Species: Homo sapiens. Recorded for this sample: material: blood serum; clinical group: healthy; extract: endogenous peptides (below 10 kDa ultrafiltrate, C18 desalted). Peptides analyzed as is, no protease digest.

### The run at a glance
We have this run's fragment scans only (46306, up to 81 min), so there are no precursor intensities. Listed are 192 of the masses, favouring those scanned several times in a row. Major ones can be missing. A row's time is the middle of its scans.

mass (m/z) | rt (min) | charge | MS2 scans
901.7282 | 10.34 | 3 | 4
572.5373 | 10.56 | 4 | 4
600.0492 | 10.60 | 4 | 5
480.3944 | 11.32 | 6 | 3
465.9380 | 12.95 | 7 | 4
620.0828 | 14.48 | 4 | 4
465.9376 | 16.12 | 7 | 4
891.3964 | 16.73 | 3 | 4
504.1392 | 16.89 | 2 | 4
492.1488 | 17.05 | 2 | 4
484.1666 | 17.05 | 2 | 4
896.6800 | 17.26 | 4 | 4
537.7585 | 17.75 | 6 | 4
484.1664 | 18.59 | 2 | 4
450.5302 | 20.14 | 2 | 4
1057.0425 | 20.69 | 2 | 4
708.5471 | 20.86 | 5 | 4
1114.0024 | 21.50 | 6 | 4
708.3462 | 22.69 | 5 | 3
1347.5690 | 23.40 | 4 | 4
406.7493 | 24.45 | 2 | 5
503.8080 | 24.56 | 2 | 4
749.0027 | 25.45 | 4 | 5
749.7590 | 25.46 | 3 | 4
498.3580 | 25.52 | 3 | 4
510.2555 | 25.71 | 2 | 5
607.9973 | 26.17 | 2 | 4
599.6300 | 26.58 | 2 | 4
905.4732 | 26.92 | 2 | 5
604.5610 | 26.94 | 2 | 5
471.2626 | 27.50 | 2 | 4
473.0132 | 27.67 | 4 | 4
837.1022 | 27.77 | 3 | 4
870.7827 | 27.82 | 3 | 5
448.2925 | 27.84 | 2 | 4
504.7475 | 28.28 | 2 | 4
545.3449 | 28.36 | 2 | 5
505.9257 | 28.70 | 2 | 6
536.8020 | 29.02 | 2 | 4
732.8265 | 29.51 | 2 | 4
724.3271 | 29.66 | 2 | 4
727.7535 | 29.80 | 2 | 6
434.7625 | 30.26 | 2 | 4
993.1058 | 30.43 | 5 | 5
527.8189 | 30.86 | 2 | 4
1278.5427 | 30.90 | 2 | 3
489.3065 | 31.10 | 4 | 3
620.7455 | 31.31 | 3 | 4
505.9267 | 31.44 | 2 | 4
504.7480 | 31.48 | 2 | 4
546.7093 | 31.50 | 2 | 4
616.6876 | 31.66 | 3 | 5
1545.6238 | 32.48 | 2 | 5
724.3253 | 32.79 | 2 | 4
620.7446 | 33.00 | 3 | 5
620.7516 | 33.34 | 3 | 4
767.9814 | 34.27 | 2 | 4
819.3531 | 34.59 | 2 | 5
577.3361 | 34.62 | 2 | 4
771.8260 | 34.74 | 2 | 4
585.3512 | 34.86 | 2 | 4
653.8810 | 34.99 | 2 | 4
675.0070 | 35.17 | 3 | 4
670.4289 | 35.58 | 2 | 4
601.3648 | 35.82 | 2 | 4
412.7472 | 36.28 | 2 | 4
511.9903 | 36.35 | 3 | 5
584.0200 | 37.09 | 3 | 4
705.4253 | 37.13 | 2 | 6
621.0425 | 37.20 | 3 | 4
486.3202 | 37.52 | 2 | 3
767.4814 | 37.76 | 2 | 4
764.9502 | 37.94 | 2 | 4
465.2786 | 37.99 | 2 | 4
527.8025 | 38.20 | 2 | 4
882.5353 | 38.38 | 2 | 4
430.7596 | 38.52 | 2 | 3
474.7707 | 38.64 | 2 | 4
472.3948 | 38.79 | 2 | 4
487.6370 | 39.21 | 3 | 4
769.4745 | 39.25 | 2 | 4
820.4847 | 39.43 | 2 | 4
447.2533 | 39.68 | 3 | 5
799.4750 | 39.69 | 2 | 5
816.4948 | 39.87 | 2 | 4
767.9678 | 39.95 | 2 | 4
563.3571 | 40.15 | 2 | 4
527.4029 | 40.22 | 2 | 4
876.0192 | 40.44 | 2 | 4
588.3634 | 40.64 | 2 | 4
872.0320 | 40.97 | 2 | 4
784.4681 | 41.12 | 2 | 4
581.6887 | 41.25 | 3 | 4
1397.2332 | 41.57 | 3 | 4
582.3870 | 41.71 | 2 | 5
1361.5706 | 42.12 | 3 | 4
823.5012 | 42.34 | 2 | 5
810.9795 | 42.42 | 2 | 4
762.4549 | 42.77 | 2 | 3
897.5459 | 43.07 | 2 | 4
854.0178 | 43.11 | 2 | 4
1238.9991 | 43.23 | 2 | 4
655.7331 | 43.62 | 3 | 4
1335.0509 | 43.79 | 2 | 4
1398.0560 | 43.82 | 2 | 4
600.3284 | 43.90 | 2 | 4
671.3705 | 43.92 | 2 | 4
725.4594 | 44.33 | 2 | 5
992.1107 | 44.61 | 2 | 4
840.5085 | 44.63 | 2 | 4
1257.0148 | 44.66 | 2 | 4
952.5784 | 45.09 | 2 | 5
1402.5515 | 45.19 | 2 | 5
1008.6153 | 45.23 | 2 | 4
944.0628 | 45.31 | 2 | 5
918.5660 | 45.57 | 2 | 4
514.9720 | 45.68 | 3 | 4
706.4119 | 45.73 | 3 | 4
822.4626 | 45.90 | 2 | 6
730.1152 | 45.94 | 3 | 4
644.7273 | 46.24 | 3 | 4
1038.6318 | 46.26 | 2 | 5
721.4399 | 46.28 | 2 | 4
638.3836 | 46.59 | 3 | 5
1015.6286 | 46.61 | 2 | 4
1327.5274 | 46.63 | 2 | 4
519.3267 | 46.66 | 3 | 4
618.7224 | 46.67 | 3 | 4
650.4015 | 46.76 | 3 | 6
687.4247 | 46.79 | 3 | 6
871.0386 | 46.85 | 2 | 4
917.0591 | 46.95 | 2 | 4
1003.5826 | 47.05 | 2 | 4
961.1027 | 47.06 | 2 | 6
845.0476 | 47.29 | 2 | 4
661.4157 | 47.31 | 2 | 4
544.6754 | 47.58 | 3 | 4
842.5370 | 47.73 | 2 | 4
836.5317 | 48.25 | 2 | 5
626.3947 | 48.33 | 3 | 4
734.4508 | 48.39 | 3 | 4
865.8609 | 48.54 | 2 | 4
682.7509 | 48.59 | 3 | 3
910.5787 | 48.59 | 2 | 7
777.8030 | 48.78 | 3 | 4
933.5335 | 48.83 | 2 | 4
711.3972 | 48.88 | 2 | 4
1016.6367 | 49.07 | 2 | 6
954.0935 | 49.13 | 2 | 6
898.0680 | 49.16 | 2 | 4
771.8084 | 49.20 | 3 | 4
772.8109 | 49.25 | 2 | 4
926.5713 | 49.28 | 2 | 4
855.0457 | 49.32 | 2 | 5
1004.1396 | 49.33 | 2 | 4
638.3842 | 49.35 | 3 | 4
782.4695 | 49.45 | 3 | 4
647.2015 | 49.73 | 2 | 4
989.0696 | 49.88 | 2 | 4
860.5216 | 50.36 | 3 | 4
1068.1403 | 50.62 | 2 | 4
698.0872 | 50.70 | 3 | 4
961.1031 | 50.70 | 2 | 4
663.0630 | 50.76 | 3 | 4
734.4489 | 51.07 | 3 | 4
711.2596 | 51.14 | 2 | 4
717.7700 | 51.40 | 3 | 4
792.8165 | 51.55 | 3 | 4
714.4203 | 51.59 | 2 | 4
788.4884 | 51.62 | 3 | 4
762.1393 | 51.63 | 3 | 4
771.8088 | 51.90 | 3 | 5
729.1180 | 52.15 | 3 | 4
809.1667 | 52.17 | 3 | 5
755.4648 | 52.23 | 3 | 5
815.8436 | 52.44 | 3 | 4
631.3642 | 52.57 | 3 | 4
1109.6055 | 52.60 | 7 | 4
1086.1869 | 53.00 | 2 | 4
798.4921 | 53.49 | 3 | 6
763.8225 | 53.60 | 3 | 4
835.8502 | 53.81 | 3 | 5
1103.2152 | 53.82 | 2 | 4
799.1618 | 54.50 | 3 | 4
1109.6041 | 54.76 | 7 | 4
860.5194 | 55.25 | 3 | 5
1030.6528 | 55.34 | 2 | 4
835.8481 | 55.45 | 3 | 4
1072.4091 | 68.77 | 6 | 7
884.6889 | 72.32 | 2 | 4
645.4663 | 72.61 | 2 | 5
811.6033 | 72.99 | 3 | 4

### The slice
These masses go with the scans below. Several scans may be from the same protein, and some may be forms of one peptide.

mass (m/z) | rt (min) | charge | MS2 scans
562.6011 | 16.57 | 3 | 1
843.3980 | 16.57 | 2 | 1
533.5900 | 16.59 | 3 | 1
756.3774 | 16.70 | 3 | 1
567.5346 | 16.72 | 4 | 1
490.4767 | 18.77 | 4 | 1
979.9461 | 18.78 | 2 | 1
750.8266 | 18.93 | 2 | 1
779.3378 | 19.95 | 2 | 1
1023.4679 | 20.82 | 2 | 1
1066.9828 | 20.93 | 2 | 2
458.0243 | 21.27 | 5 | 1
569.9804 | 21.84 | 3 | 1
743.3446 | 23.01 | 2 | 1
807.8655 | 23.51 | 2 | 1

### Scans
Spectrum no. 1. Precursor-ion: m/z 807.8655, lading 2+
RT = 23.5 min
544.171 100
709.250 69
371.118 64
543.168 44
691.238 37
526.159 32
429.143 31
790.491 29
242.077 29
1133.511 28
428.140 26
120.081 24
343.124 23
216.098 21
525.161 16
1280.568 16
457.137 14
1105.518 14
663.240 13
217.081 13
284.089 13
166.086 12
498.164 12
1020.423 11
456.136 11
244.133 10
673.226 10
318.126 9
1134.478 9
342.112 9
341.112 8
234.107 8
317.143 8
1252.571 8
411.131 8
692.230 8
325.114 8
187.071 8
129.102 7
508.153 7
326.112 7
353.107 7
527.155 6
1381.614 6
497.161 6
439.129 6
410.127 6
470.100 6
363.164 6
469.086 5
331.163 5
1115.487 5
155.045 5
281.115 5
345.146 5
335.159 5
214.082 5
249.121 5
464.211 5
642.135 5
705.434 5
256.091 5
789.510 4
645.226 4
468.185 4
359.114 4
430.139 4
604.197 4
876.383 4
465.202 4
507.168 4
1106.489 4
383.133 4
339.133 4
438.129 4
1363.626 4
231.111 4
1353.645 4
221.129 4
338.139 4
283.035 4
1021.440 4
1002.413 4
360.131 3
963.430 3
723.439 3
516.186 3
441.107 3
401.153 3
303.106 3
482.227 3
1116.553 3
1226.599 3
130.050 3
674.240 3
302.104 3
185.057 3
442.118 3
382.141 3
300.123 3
Likeliest peptide: ETESRGSESGIFTNT - 0.99
Protein: Fibrinogen alpha chain (FGA, P02671)
Peaks accounted for: 120.081 is F immonium; 216.098 is y2-H2O; 217.081 is y2-NH3; 234.107 is y2; 317.143 is y3-H2O; 318.126 is y3-NH3; 335.159 is y3; 360.131 is b3; 464.211 is y4-H2O; 465.202 is y4-NH3; 482.227 is y4; 876.383 is b8; 963.430 is b9; 1002.413 is b10-H2O; 1020.423 is b10; 1021.440 is b10 isotope; 1105.518 is a11; 1115.487 is b11-H2O; 1133.511 is b11; 1252.571 is a12; 1280.568 is b12; 1353.645 is a13; 1363.626 is b13-H2O; 1381.614 is b13

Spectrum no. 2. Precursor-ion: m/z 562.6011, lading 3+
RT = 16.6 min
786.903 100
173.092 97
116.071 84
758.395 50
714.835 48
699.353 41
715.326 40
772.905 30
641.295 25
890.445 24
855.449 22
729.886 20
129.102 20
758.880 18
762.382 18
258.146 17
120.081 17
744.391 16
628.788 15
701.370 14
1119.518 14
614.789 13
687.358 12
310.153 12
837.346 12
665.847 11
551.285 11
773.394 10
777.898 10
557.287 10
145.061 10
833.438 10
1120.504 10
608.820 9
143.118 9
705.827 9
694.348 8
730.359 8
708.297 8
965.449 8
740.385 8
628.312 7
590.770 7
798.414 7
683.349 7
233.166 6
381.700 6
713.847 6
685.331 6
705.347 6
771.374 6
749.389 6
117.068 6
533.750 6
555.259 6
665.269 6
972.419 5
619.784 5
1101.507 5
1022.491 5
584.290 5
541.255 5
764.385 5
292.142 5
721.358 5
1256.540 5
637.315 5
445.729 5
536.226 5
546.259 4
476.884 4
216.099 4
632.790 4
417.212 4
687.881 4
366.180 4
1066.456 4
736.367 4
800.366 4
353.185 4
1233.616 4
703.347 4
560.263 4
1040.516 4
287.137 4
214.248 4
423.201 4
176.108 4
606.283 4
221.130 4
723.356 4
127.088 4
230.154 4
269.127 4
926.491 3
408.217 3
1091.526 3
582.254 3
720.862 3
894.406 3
Likeliest peptide: SGIFTNTKESSSHHPG - 0.99
Protein: Fibrinogen alpha chain (FGA, P02671)
Peaks accounted for: 117.068 is a2; 120.081 is F immonium; 145.061 is b2; 173.092 is y2; 230.154 is a3; 258.146 is b3; 292.142 is y3-H2O; 310.153 is y3; 476.884 is y13^3; 533.750 is y10^2; 582.254 is y11-NH3^2; 590.770 is y11^2; 632.790 is y12-NH3^2; 641.295 is y12^2; 703.347 is b7-H2O; 705.827 is y13-H2O^2; 708.297 is y7; 714.835 is y13^2; 715.326 is y13^2 isotope; 721.358 is b7; 762.382 is y14-H2O^2; 771.374 is y14^2; 837.346 is y8; 965.449 is y9

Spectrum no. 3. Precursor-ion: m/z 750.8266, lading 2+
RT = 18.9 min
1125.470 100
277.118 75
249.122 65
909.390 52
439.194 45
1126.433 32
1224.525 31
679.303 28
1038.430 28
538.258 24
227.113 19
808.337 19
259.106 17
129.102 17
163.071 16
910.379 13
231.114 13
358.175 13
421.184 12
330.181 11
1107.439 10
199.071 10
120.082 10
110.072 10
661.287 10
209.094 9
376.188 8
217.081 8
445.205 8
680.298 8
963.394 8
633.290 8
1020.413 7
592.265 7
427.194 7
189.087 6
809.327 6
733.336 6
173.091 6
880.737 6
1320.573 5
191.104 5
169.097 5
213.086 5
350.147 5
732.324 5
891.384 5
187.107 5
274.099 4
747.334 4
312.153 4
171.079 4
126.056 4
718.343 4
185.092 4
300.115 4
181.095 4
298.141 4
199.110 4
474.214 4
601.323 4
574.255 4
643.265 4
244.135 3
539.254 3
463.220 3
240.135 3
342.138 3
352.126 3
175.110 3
Likeliest peptide: EFVSETESRGSESG - 0.99
Protein: Fibrinogen alpha chain (FGA, P02671)
Peaks accounted for: 120.082 is F immonium; 163.071 is y2; 169.097 is internal VS-H2O; 187.107 is internal VS; 189.087 is internal SE-CO; 199.071 is internal SE-H2O; 217.081 is internal SE; 249.122 is a2; 259.106 is b2-H2O; 274.099 is y3-H2O; 277.118 is b2; 358.175 is b3-H2O; 376.188 is b3; 445.205 is b4-H2O; 463.220 is b4; 574.255 is b5-H2O; 592.265 is b5; 661.287 is y7-H2O; 679.303 is y7; 680.298 is y7 isotope; 808.337 is y8; 809.327 is y8 isotope; 891.384 is b8-H2O; 909.390 is b8; 910.379 is b8 isotope; 1020.413 is y10-H2O; 1038.430 is y10; 1107.439 is y11-H2O; 1125.470 is y11; 1224.525 is y12; 1320.573 is b12-H2O

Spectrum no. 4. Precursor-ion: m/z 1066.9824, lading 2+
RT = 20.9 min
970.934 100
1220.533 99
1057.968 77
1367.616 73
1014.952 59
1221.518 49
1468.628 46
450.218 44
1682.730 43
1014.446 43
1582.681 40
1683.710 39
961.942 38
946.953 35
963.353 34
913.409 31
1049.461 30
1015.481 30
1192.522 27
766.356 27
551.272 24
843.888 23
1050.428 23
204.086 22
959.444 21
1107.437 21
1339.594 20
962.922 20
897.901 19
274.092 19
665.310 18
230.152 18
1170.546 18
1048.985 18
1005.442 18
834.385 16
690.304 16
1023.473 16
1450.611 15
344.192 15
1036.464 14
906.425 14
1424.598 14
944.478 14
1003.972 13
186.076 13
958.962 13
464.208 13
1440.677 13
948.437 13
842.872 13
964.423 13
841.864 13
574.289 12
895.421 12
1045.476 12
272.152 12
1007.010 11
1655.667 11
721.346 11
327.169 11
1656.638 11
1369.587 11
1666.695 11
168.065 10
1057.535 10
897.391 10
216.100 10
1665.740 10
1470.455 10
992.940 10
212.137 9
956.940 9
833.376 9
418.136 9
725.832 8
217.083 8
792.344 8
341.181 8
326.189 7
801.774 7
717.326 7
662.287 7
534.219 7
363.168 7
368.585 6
Likeliest peptide: SETESRGSESGIFTNTKESS - 0.99
Protein: Fibrinogen alpha chain (FGA, P02671)
Peaks accounted for: 212.137 is internal TK-H2O; 216.100 is internal TN; 217.083 is b2; 230.152 is internal TK; 344.192 is internal NTK; 363.168 is internal FTN; 450.218 is y4; 464.208 is internal FTNT; 534.219 is b5; 551.272 is y5; 665.310 is y6; 690.304 is b6; 725.832 is b14-H2O^2; 766.356 is y7; 833.376 is b16-H2O^2; 834.385 is b8; 843.888 is y16^2; 895.421 is y8-H2O; 897.391 is b17-H2O^2; 897.901 is b17-NH3^2; 906.425 is b17^2; 913.409 is y8; 958.962 is y18^2; 961.942 is b18-H2O^2; 970.934 is b18^2; 1005.442 is b19-H2O^2; 1014.446 is b19^2; 1014.952 is y19-NH3^2; 1023.473 is y19^2; 1050.428 is b10; 1057.968 is parent-H2O^2; 1107.437 is b11; 1170.546 is y11; 1220.533 is b12; 1221.518 is b12 isotope; 1339.594 is a13; 1367.616 is b13; 1369.587 is y13-NH3; 1450.611 is b14-H2O; 1468.628 is b14; 1582.681 is b15; 1665.740 is b16-H2O; 1666.695 is b16-NH3; 1683.710 is b16

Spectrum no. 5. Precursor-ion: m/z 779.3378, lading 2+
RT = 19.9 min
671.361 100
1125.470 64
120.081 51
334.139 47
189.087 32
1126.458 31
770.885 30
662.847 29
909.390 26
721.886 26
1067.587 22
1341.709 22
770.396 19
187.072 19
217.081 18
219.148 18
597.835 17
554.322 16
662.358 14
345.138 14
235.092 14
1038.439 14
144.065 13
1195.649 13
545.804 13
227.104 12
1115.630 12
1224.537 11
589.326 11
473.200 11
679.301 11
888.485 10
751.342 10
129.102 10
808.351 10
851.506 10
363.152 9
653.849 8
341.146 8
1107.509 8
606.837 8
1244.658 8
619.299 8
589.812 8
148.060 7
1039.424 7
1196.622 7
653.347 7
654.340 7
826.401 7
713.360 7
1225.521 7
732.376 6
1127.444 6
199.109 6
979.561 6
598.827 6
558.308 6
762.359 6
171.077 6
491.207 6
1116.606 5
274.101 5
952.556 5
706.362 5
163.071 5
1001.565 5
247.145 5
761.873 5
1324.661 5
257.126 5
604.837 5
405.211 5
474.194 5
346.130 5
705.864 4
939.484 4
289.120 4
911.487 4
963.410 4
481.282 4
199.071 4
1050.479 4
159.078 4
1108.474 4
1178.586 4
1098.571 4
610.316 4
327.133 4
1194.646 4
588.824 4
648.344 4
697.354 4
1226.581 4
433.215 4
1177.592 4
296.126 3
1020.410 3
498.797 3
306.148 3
Compared with scan 3, this peptide measures about 57.02 Da heavier. Shared peaks include scan 3's y2, y7, y8, y10, y11 and y12. Shifted by that mass: scan 3's b2 to 334.139 (b3 here), b3 to 433.215 (b4 here).
Likeliest peptide: GEFVSETESRGSESG - 0.98
Protein: Fibrinogen alpha chain (FGA, P02671)
Peaks accounted for: 120.081 is F immonium; 159.078 is a2; 163.071 is y2; 187.072 is b2; 274.101 is y3-H2O; 306.148 is a3; 334.139 is b3; 405.211 is a4; 433.215 is b4; 679.301 is y7; 808.351 is y8; 909.390 is y9; 1020.410 is y10-H2O; 1038.439 is y10; 1125.470 is y11; 1126.458 is y11 isotope; 1127.444 is y11 2nd isotope; 1224.537 is y12; 1225.521 is y12 isotope
Likely co-fragmented peptide: DTPENLRLKQQSE/2 at m/z 779.40, with 148.060 is y1; 217.081 is b2; 235.092 is y2; 363.152 is y3; 491.207 is y4; 619.299 is y5; 826.401 is b7; 888.485 is y7; 939.484 is b8; 1001.565 is y8; 1067.587 is b9; 1115.630 is y9; 1195.649 is b10; 1244.658 is y10; 1341.709 is y11

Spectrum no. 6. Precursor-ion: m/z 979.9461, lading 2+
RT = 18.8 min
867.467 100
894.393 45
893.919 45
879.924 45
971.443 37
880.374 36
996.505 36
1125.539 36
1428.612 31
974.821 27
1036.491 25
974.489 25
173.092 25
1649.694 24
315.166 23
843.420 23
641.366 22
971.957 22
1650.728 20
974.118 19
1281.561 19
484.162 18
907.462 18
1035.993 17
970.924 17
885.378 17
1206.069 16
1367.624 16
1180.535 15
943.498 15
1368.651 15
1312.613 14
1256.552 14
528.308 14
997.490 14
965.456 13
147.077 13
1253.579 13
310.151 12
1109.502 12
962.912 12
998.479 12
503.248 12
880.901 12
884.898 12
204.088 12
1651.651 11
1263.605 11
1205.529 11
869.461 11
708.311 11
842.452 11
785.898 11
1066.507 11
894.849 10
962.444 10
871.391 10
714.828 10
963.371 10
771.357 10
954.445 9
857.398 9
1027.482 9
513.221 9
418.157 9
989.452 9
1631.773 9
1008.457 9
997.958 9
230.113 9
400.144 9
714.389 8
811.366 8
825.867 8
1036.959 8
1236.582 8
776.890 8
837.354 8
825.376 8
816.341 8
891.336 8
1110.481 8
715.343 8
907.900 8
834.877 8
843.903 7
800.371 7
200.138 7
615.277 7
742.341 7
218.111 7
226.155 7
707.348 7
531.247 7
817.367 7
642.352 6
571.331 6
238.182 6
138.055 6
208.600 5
Relative to scan 2, this peptide measures about 273.10 Da heavier. The peaks in common include that scan's y2, y3, y7, y8, y9, y13^2 and y14^2. Moved by the same mass: that scan's b2 to 418.157 (b5 here), b3 to 531.247 (b6 here).
Likeliest peptide: GSESGIFTNTKESSSHHPG - 0.99
Protein: Fibrinogen alpha chain (FGA, P02671)
Peaks accounted for: 173.092 is y2; 310.151 is y3; 400.144 is b5-H2O; 418.157 is b5; 503.248 is a6; 513.221 is b6-H2O; 531.247 is b6; 708.311 is y7; 714.828 is y13^2; 771.357 is y14^2; 816.341 is b16-H2O^2; 825.376 is b16^2; 825.867 is b16^2 isotope; 834.877 is y16-NH3^2; 837.354 is y8; 843.420 is y16^2; 884.898 is b17-H2O^2; 885.378 is b17-NH3^2; 893.919 is b17^2; 907.900 is y17^2; 965.456 is y9; 970.924 is parent-H2O^2; 971.443 is parent-NH3^2; 971.957 is parent-NH3^2 isotope; 1066.507 is y10; 1180.535 is y11; 1263.605 is y12-H2O; 1281.561 is y12; 1428.612 is y13; 1631.773 is b16-H2O; 1649.694 is b16

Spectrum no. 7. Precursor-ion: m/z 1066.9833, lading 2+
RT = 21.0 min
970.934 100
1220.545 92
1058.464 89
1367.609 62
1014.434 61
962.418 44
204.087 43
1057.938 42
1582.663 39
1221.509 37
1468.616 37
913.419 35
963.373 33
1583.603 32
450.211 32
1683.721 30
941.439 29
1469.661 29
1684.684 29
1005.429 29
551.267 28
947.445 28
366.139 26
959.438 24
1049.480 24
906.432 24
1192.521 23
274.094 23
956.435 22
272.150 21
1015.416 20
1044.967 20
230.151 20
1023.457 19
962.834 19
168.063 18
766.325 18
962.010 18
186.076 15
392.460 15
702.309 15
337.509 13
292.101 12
The same precursor as scan 4 and at about the same time. Shared peaks include that scan's b16, b17^2, b18^2, b19^2, y4, y5, y8 and y19^2.
Likeliest peptide: SETESRGSESGIFTNTKESS - 0.99
Protein: Fibrinogen alpha chain (FGA, P02671)
Peaks accounted for: 230.151 is internal TK; 450.211 is y4; 551.267 is y5; 766.325 is y7; 906.432 is b17^2; 913.419 is y8; 962.418 is b18-NH3^2; 963.373 is b9; 970.934 is b18^2; 1005.429 is b19-H2O^2; 1014.434 is b19^2; 1023.457 is y19^2; 1057.938 is parent-H2O^2; 1058.464 is parent-NH3^2; 1192.521 is a12; 1220.545 is b12; 1367.609 is b13; 1468.616 is b14; 1582.663 is b15; 1683.721 is b16

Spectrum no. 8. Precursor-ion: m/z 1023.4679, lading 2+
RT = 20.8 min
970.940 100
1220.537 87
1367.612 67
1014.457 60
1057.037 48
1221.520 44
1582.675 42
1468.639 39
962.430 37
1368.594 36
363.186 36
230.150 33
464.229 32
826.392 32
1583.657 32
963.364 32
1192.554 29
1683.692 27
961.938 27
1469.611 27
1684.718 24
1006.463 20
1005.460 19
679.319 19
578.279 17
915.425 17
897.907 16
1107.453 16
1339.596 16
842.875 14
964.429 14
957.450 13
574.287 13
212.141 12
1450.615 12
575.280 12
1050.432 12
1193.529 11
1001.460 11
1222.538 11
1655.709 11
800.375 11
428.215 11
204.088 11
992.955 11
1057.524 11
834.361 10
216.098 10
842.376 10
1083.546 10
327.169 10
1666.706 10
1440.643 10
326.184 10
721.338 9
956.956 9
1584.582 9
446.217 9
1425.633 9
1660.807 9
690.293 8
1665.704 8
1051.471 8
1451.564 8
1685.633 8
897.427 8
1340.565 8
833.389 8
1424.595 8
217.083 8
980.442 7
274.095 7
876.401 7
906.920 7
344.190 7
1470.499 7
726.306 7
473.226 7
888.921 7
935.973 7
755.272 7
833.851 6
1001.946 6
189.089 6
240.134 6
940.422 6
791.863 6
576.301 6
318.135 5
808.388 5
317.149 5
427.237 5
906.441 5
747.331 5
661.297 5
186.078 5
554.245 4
Compared with scan 4, this peptide measures about 87.03 Da lighter. Shared peaks include that scan's b11, b12, b13, b14, b15, b16, b17^2 and b18^2. Moved by the same mass, divided by the ion's charge: that scan's y4 to 363.186 (y3 here), y6 to 578.279 (y5 here), y7 to 679.319 (y6 here), y8 to 826.392 (y7 here), y16^2 to 800.375 (y15^2 here).
Likeliest peptide: SETESRGSESGIFTNTKES - 0.99
Protein: Fibrinogen alpha chain (FGA, P02671)
Peaks accounted for: 189.089 is a2; 212.141 is internal TK-H2O; 216.098 is internal TN; 217.083 is b2; 230.150 is internal TK; 317.149 is internal TNT; 318.135 is b3; 326.184 is internal NTK-H2O; 344.190 is internal NTK; 363.186 is y3; 446.217 is y4-H2O; 464.229 is y4; 554.245 is b11^2; 578.279 is y5; 661.297 is y6-H2O; 679.319 is y6; 690.293 is b6; 726.306 is b14-NH3^2; 747.331 is b7; 791.863 is b15^2; 800.375 is y15^2; 808.388 is y7-H2O; 826.392 is y7; 833.389 is b16-H2O^2; 833.851 is b16-NH3^2; 834.361 is b8; 842.376 is b16^2; 842.875 is b16^2 isotope; 897.427 is b17-H2O^2; 897.907 is b17-NH3^2; 906.441 is b17^2; 906.920 is y17-NH3^2; 915.425 is y17^2; 961.938 is b18-H2O^2; 962.430 is b18-NH3^2; 963.364 is b9; 970.940 is b18^2; 1014.457 is parent-H2O^2; 1050.432 is b10; 1083.546 is y10; 1107.453 is b11; 1192.554 is a12; 1220.537 is b12; 1221.520 is b12 isotope; 1222.538 is b12 2nd isotope; 1339.596 is y13-NH3; 1367.612 is b13; 1368.594 is b13 isotope; 1440.643 is a14; 1450.615 is b14-H2O; 1468.639 is b14; 1582.675 is b15; 1583.657 is b15 isotope; 1665.704 is b16-H2O; 1666.706 is b16-NH3; 1683.692 is b16; 1684.718 is b16 isotope

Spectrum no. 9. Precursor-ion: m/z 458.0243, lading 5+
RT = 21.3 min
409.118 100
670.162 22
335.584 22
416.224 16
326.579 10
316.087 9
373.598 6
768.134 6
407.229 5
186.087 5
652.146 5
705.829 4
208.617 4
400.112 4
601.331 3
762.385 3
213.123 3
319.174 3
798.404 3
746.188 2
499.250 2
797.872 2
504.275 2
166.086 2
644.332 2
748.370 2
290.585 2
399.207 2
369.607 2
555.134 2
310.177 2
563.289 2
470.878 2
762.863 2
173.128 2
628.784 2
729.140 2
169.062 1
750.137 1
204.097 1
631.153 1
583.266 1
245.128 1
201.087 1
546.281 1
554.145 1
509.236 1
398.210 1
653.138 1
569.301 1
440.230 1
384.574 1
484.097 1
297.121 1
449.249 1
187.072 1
Likeliest peptide: FTNTKESSSHHPGIAEFPSRG - 0.90
Protein: Fibrinogen alpha chain (FGA, P02671)
Peaks accounted for: 208.617 is y4^2; 319.174 is y3; 398.210 is y4-H2O; 399.207 is y4-NH3; 416.224 is y4; 470.878 is b13^3; 546.281 is y5-NH3; 563.289 is y5; 628.784 is b11^2; 644.332 is y12-NH3^2; 705.829 is b13^2; 762.385 is b14^2; 797.872 is b15^2

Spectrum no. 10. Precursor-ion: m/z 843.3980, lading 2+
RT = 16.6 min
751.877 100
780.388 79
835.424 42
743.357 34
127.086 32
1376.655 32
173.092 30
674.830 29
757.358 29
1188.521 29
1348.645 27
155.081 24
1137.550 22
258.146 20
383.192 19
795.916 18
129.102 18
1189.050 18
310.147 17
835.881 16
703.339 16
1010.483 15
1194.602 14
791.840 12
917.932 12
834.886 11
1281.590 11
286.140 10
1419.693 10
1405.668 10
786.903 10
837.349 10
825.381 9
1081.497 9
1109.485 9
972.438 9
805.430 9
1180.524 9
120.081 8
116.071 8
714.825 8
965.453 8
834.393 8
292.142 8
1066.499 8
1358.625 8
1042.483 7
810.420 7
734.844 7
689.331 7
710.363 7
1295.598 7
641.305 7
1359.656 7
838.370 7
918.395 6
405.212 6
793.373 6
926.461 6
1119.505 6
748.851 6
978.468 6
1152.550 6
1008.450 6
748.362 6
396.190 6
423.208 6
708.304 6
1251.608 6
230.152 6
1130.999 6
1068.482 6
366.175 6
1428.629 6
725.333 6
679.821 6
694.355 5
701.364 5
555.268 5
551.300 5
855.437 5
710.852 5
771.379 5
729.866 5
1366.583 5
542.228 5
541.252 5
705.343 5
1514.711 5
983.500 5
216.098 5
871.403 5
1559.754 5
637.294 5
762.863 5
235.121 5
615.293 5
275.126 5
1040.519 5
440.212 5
Same neutral mass as scan 2, at another charge and at about the same time. Recurring here: scan 2's y2, y3, y7, y8, y9, y12^2, y13^2 and y14^2.
Likeliest peptide: SGIFTNTKESSSHHPG - 0.99
Protein: Fibrinogen alpha chain (FGA, P02671)
Peaks accounted for: 120.081 is F immonium; 155.081 is y2-H2O; 173.092 is y2; 230.152 is a3; 258.146 is b3; 292.142 is y3-H2O; 310.147 is y3; 405.212 is b4; 641.305 is y12^2; 679.821 is b13-H2O^2; 703.339 is b7-H2O; 708.304 is y7; 714.825 is y13^2; 748.362 is b14-H2O^2; 748.851 is b14-NH3^2; 757.358 is b14^2; 762.863 is y14-NH3^2; 771.379 is y14^2; 834.393 is parent-H2O^2; 834.886 is parent-NH3^2; 837.349 is y8; 965.453 is y9; 978.468 is b9; 1066.499 is y10; 1152.550 is b11; 1180.524 is y11; 1281.590 is y12; 1348.645 is a13; 1358.625 is b13-H2O; 1359.656 is b13-NH3; 1376.655 is b13; 1428.629 is y13

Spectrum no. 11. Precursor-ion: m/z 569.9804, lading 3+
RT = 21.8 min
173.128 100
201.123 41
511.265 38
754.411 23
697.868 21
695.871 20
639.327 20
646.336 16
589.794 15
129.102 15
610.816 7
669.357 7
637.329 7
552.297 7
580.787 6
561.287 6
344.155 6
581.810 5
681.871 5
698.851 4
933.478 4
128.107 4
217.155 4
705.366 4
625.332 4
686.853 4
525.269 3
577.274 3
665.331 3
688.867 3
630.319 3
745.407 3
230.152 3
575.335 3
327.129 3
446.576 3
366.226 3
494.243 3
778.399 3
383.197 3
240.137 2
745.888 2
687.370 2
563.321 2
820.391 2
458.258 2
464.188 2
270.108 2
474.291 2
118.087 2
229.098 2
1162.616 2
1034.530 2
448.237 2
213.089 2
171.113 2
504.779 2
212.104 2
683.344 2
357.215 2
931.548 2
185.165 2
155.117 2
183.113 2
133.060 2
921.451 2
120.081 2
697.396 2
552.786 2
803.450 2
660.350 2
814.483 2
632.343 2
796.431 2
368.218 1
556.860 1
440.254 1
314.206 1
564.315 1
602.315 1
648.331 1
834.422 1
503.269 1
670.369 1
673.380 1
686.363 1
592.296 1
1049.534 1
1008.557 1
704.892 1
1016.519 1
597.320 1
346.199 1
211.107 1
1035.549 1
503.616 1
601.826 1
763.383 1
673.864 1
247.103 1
Likeliest peptide: TVIGPDGHKEVTKEVV - 0.99
Protein: Fibrinogen alpha chain (FGA, P02671)
Peaks accounted for: 118.087 is y1; 171.113 is internal IG; 173.128 is a2; 183.113 is b2-H2O; 201.123 is b2; 213.089 is internal PD; 217.155 is y2; 230.152 is internal TK; 270.108 is internal GPD; 314.206 is b3; 327.129 is internal GPDG; 346.199 is y3; 357.215 is internal KEV; 383.197 is internal IGPD; 458.258 is internal KEVT; 474.291 is y4; 503.269 is y14^3; 563.321 is y10^2; 564.315 is parent-NH3^3; 575.335 is y5; 660.350 is y12-H2O^2; 669.357 is y12^2; 681.871 is b13^2; 688.867 is y13-H2O^2; 697.868 is y13^2; 745.407 is y14-H2O^2; 745.888 is y14-NH3^2; 754.411 is y14^2; 803.450 is y7; 931.548 is y8; 1016.519 is b10-H2O; 1034.530 is b10; 1035.549 is b10 isotope

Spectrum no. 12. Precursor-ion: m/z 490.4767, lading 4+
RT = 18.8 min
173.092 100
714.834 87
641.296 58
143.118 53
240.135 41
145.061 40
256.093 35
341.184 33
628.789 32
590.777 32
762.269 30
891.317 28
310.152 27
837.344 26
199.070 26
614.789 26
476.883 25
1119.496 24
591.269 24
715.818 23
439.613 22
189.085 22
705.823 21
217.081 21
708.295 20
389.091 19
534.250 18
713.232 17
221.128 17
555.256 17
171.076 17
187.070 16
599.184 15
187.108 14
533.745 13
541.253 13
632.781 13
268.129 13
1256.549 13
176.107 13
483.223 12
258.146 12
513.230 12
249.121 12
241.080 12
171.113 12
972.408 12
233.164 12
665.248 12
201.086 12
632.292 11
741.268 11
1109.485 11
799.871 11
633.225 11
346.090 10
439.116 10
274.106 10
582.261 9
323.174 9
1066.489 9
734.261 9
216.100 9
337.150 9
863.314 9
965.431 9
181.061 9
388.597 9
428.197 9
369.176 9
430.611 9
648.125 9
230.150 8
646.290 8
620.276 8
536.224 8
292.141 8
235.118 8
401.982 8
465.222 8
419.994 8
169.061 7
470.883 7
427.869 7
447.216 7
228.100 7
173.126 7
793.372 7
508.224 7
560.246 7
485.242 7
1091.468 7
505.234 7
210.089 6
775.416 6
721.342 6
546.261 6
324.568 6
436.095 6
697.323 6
Same neutral mass as scan 6, in a different charge state and at about the same time. The peaks in common include that scan's y2, y3, y7, y8, y10 and y13^2.
Likeliest peptide: GSESGIFTNTKESSSHHPG - 0.99
Protein: Fibrinogen alpha chain (FGA, P02671)
Peaks accounted for: 145.061 is b2; 173.092 is y2; 240.135 is internal SGI-H2O; 256.093 is b3-H2O; 258.146 is internal SGI; 274.106 is b3; 292.141 is y3-H2O; 310.152 is y3; 427.869 is y12^3; 428.197 is y12^3 isotope; 447.216 is y4; 476.883 is y13^3; 483.223 is y9^2; 513.230 is b6-H2O; 533.745 is y10^2; 534.250 is y5; 582.261 is y11-NH3^2; 590.777 is y11^2; 591.269 is y11^2 isotope; 632.292 is y12-H2O^2; 632.781 is y12-NH3^2; 641.296 is y12^2; 705.823 is y13-H2O^2; 708.295 is y7; 714.834 is y13^2; 799.871 is y15^2; 837.344 is y8; 965.431 is y9; 1066.489 is y10

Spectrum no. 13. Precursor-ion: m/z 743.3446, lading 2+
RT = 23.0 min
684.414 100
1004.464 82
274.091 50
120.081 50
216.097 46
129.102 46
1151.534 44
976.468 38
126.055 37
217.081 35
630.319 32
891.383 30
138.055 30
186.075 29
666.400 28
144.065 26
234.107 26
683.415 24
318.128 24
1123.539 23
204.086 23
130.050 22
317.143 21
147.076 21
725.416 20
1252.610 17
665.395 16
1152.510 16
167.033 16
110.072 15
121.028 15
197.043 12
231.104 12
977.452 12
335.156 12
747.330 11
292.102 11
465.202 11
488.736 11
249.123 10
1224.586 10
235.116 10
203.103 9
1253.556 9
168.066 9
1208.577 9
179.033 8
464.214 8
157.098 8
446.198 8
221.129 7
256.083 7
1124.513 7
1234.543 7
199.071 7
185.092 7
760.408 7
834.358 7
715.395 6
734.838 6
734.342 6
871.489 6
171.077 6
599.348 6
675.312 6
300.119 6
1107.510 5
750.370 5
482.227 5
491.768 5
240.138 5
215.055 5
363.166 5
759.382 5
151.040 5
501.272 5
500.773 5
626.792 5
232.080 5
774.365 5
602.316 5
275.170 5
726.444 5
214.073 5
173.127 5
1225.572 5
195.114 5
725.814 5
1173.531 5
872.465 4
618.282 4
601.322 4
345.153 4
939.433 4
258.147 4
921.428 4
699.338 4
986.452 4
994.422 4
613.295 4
Against scan 1, the neutral mass is about 129.04 Da lighter. Recurring here: that scan's y2, y3 and y4. Shifted by that mass: scan 1's b8 to 747.330 (b7 here), b10 to 891.383 (b9 here), b11 to 1004.464 (b10 here), b12 to 1151.534 (b11 here).
Likeliest peptide: TESRGSESGIFTNT - 0.99
Protein: Fibrinogen alpha chain (FGA, P02671)
Peaks accounted for: 120.081 is F immonium; 203.103 is a2; 216.097 is y2-H2O; 217.081 is y2-NH3; 231.104 is b2; 234.107 is y2; 240.138 is internal SGI-H2O; 258.147 is internal SGI; 300.119 is b3-H2O; 317.143 is y3-H2O; 318.128 is b3; 335.156 is y3; 345.153 is internal FTN-H2O; 363.166 is internal FTN; 446.198 is b9^2; 464.214 is y4-H2O; 465.202 is y4-NH3; 482.227 is y4; 618.282 is b6; 626.792 is b12^2; 675.312 is b13-NH3^2; 734.342 is parent-H2O^2; 734.838 is parent-NH3^2; 747.330 is b7; 834.358 is b8; 891.383 is b9; 976.468 is a10; 986.452 is b10-H2O; 1004.464 is b10; 1123.539 is a11; 1151.534 is b11; 1224.586 is a12; 1225.572 is a12 isotope; 1234.543 is b12-H2O; 1252.610 is b12

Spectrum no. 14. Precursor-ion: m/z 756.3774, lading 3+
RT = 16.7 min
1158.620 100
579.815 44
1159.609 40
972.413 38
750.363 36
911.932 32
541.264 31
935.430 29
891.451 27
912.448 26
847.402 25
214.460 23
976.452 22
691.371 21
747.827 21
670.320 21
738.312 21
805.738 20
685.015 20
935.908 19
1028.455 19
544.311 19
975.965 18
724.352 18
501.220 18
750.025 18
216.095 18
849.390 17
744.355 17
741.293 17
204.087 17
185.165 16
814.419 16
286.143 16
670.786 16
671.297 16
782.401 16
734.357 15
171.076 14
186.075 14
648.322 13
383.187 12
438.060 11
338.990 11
Likeliest peptide: TNTKESSSHHPGIAEFPSRGK - 0.99
Protein: Fibrinogen alpha chain (FGA, P02671)
Peaks accounted for: 216.095 is b2; 544.311 is y5; 579.815 is y11^2; 648.322 is y12^2; 691.371 is y6; 724.352 is b14^2; 750.363 is parent-H2O^3; 847.402 is y16^2; 891.451 is y8; 911.932 is y17^2; 912.448 is y17^2 isotope; 972.413 is b9; 975.965 is y18^2; 976.452 is y18^2 isotope; 1158.620 is y11; 1159.609 is y11 isotope

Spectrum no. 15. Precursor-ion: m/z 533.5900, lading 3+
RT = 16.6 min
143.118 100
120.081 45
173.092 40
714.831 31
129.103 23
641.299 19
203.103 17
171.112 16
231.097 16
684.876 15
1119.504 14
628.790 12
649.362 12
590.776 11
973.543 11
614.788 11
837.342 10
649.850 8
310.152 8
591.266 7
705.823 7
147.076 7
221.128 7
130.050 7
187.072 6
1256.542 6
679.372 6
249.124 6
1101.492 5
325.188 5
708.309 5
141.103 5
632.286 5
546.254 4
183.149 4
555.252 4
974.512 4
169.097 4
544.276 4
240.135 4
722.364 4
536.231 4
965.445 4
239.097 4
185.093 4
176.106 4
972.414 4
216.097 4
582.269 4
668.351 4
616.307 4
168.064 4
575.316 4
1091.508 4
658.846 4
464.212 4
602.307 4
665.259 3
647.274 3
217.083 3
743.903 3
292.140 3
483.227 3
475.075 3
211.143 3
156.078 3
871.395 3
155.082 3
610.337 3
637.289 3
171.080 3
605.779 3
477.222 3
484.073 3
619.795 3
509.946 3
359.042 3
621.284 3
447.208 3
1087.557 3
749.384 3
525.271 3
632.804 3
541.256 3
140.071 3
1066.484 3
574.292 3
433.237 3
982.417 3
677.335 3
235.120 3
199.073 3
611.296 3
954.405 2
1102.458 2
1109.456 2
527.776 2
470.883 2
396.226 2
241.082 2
Compared with scan 10, the neutral mass is about 87.03 Da lighter. Recurring here: that scan's y2, y3, y7, y8, y9, y10, y12^2 and y13^2. Shifted by that mass: scan 10's b3 to 171.112 (b2 here).
Likeliest peptide: GIFTNTKESSSHHPG - 0.99
Protein: Fibrinogen alpha chain (FGA, P02671)
Peaks accounted for: 120.081 is F immonium; 143.118 is a2; 155.082 is y2-H2O; 171.112 is b2; 173.092 is y2; 199.073 is internal ES-H2O; 216.097 is internal TN; 217.083 is internal ES; 221.128 is internal FT-CO; 235.120 is internal HP; 249.124 is internal FT; 292.140 is y3-H2O; 310.152 is y3; 447.208 is y4; 464.212 is internal FTNT; 483.227 is y9^2; 582.269 is y11-NH3^2; 590.776 is y11^2; 616.307 is b6-H2O; 621.284 is y6; 632.286 is y12-H2O^2; 641.299 is y12^2; 705.823 is y13-H2O^2; 708.309 is y7; 714.831 is y13^2; 837.342 is y8; 965.445 is y9; 1066.484 is y10

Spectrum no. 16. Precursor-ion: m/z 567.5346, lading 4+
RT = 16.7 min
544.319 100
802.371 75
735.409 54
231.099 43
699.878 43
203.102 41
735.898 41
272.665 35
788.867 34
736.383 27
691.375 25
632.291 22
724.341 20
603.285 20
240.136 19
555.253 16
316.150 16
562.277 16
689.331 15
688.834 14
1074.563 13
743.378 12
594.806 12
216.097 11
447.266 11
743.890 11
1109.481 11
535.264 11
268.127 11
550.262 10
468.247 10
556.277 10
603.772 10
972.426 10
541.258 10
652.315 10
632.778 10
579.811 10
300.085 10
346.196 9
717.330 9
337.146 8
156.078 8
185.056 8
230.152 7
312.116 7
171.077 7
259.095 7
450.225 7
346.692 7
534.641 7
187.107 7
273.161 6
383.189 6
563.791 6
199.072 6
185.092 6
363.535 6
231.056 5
Same neutral mass as scan 14, in a different charge state and at about the same time. Recurring here: that scan's b2, b9, b14^2, y5, y6 and y11^2.
Likeliest peptide: TNTKESSSHHPGIAEFPSRGK - 0.99
Protein: Fibrinogen alpha chain (FGA, P02671)
Peaks accounted for: 187.107 is y2-NH3; 199.072 is b2-NH3; 216.097 is b2; 272.665 is y5^2; 273.161 is y5^2 isotope; 346.196 is y6^2; 346.692 is y6^2 isotope; 447.266 is y4; 468.247 is internal PGIAE; 544.319 is y5; 555.253 is b10^2; 556.277 is b5-H2O; 579.811 is y11^2; 603.772 is b11^2; 632.291 is b12^2; 688.834 is b13^2; 689.331 is b13^2 isotope; 691.375 is y6; 724.341 is b14^2; 788.867 is b15^2; 972.426 is b9; 1074.563 is y20-H2O^2; 1109.481 is b10

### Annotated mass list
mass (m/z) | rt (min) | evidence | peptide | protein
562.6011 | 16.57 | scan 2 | SGIFTNTKESSSHHPG | FGA
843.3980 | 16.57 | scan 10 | SGIFTNTKESSSHHPG | FGA
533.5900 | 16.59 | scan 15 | GIFTNTKESSSHHPG | FGA
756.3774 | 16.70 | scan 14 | TNTKESSSHHPGIAEFPSRGK | FGA
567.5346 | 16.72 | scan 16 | TNTKESSSHHPGIAEFPSRGK | FGA
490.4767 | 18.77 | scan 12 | GSESGIFTNTKESSSHHPG | FGA
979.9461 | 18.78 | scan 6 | GSESGIFTNTKESSSHHPG | FGA
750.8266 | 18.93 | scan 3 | EFVSETESRGSESG | FGA
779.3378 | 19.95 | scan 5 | GEFVSETESRGSESG | FGA
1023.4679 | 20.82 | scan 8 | SETESRGSESGIFTNTKES | FGA
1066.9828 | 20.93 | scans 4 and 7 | SETESRGSESGIFTNTKESS | FGA
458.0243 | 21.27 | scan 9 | FTNTKESSSHHPGIAEFPSRG | FGA
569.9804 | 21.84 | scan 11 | TVIGPDGHKEVTKEVV | FGA
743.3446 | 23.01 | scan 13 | TESRGSESGIFTNT | FGA
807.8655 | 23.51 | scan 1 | ETESRGSESGIFTNT | FGA

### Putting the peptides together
- Scans 1, 2, 3, 4, 5, 6, 7, 8, 9, 10, 11, 12, 13, 14, 15 and 16: 12 peptides of Fibrinogen alpha chain (FGA, P02671). These scans cover residues 468-483 and 538-575 of its 866 residues.